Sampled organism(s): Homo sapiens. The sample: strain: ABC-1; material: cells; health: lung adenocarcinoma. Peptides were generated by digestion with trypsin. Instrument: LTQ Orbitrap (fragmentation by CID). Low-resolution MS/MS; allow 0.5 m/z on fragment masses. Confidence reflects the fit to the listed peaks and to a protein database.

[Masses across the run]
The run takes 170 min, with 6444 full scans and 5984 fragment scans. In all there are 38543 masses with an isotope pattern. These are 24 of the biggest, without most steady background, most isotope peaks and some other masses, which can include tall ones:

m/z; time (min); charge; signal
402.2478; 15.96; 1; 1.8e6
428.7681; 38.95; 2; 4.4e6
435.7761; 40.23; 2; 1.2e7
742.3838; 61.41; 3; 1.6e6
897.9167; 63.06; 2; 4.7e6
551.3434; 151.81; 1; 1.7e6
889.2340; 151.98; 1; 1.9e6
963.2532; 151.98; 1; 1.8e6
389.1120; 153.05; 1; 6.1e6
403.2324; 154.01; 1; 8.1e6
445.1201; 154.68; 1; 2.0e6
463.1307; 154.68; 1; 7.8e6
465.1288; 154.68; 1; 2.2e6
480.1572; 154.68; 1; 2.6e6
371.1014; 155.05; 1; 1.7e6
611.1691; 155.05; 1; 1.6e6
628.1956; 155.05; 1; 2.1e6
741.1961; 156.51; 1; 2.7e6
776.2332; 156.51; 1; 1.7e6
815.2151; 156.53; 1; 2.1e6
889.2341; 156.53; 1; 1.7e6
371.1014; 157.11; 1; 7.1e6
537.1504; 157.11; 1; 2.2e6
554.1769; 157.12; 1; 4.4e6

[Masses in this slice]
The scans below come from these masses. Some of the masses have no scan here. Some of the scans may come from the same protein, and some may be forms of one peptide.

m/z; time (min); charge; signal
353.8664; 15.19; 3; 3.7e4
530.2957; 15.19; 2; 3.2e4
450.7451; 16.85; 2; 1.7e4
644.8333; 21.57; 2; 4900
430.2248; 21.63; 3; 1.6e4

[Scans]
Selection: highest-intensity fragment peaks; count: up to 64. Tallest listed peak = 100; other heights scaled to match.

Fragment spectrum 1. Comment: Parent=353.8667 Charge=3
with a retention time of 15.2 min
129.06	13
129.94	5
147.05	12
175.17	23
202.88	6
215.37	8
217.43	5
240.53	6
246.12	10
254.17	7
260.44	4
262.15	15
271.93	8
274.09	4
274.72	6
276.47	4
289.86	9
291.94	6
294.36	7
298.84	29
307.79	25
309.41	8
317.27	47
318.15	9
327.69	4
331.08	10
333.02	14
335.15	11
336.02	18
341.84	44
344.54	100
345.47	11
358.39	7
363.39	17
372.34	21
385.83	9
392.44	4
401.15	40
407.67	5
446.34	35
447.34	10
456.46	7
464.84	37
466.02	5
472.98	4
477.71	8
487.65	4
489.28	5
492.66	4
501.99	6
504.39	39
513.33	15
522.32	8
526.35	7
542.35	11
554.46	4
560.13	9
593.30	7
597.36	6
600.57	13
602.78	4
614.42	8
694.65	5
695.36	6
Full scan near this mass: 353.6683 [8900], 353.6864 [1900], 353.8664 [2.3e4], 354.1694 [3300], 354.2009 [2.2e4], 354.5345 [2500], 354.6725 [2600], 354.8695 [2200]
Ranked matches:
  LKAEATEAAR | 0.85
  none of these | 0.15
Protein: Plectin (PLEC, Q15149)
Peak identities:
m/z 175.17: y1
m/z 246.12: y2
m/z 317.27: y3
m/z 446.34: y4
m/z 513.33: b5
m/z 614.42: b6
m/z 307.79: b6++
m/z 372.34: b7++
m/z 464.84: y9-H2O++
m/z 298.84: b6-H2O++
m/z 363.39: b7-H2O++
m/z 447.34: y4 iso1

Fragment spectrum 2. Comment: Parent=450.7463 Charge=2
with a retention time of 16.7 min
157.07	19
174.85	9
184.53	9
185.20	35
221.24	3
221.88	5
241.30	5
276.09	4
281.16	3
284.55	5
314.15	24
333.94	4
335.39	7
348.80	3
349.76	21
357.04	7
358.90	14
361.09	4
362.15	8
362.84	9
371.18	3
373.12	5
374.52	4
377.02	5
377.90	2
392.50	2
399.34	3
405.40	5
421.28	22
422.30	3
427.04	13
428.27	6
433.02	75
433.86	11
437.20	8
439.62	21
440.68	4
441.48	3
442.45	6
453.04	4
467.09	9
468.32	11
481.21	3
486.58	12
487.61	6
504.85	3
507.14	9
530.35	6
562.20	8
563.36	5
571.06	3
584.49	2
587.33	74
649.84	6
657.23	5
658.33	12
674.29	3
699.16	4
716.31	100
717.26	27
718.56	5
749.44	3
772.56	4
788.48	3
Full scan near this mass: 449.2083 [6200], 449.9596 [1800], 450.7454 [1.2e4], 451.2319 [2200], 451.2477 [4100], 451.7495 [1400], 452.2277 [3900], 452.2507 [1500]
Ranked matches:
  ALELPSDR | 0.95
Protein: Protein FAM135B (FAM135B, Q49AJ0)
Peak identities:
m/z 174.85: y1
m/z 377.02: y3
m/z 587.33: y5
m/z 716.31: y6
m/z 358.90: y6++
m/z 185.20: b2
m/z 314.15: b3
m/z 427.04: b4
m/z 349.76: y6-H2O++
m/z 157.07: a2 or y1-H2O
m/z 717.26: y6 iso1

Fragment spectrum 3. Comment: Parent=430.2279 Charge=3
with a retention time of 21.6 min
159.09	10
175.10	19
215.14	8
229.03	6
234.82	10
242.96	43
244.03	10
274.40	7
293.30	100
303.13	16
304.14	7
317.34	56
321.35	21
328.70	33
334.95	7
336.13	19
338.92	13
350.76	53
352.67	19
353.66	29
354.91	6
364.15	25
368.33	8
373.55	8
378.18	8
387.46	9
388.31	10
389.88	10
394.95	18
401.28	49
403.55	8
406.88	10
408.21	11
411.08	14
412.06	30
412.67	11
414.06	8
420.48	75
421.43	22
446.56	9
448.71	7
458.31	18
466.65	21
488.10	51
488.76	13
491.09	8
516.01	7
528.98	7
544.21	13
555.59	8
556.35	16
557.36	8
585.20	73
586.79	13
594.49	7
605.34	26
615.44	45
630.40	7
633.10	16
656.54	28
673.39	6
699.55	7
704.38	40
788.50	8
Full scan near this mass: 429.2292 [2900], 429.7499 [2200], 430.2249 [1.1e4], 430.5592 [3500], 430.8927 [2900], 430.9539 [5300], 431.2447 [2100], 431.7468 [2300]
Ranked matches:
  NGKTSPASKDQR | 0.85
  none of these | 0.15
Protein: BMP-2-inducible protein kinase (BMP2K, Q9NSY1)
Peak identities:
m/z 175.10: y1
m/z 303.13: y2
m/z 317.34: y5++
m/z 704.38: y6
m/z 352.67: y6++
m/z 488.10: b5
m/z 585.20: b6
m/z 293.30: b6++
m/z 328.70: b7++
m/z 401.28: b4 or y7++

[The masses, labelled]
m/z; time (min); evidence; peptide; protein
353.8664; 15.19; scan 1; LKAEATEAAR; PLEC
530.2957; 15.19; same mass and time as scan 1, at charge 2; LKAEATEAAR; PLEC
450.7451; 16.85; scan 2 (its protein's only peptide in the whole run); ALELPSDR; FAM135B (rests on one peptide)
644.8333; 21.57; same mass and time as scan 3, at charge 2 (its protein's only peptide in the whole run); NGKTSPASKDQR; BMP2K (rests on one peptide)
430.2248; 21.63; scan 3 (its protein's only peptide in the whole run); NGKTSPASKDQR; BMP2K (rests on one peptide)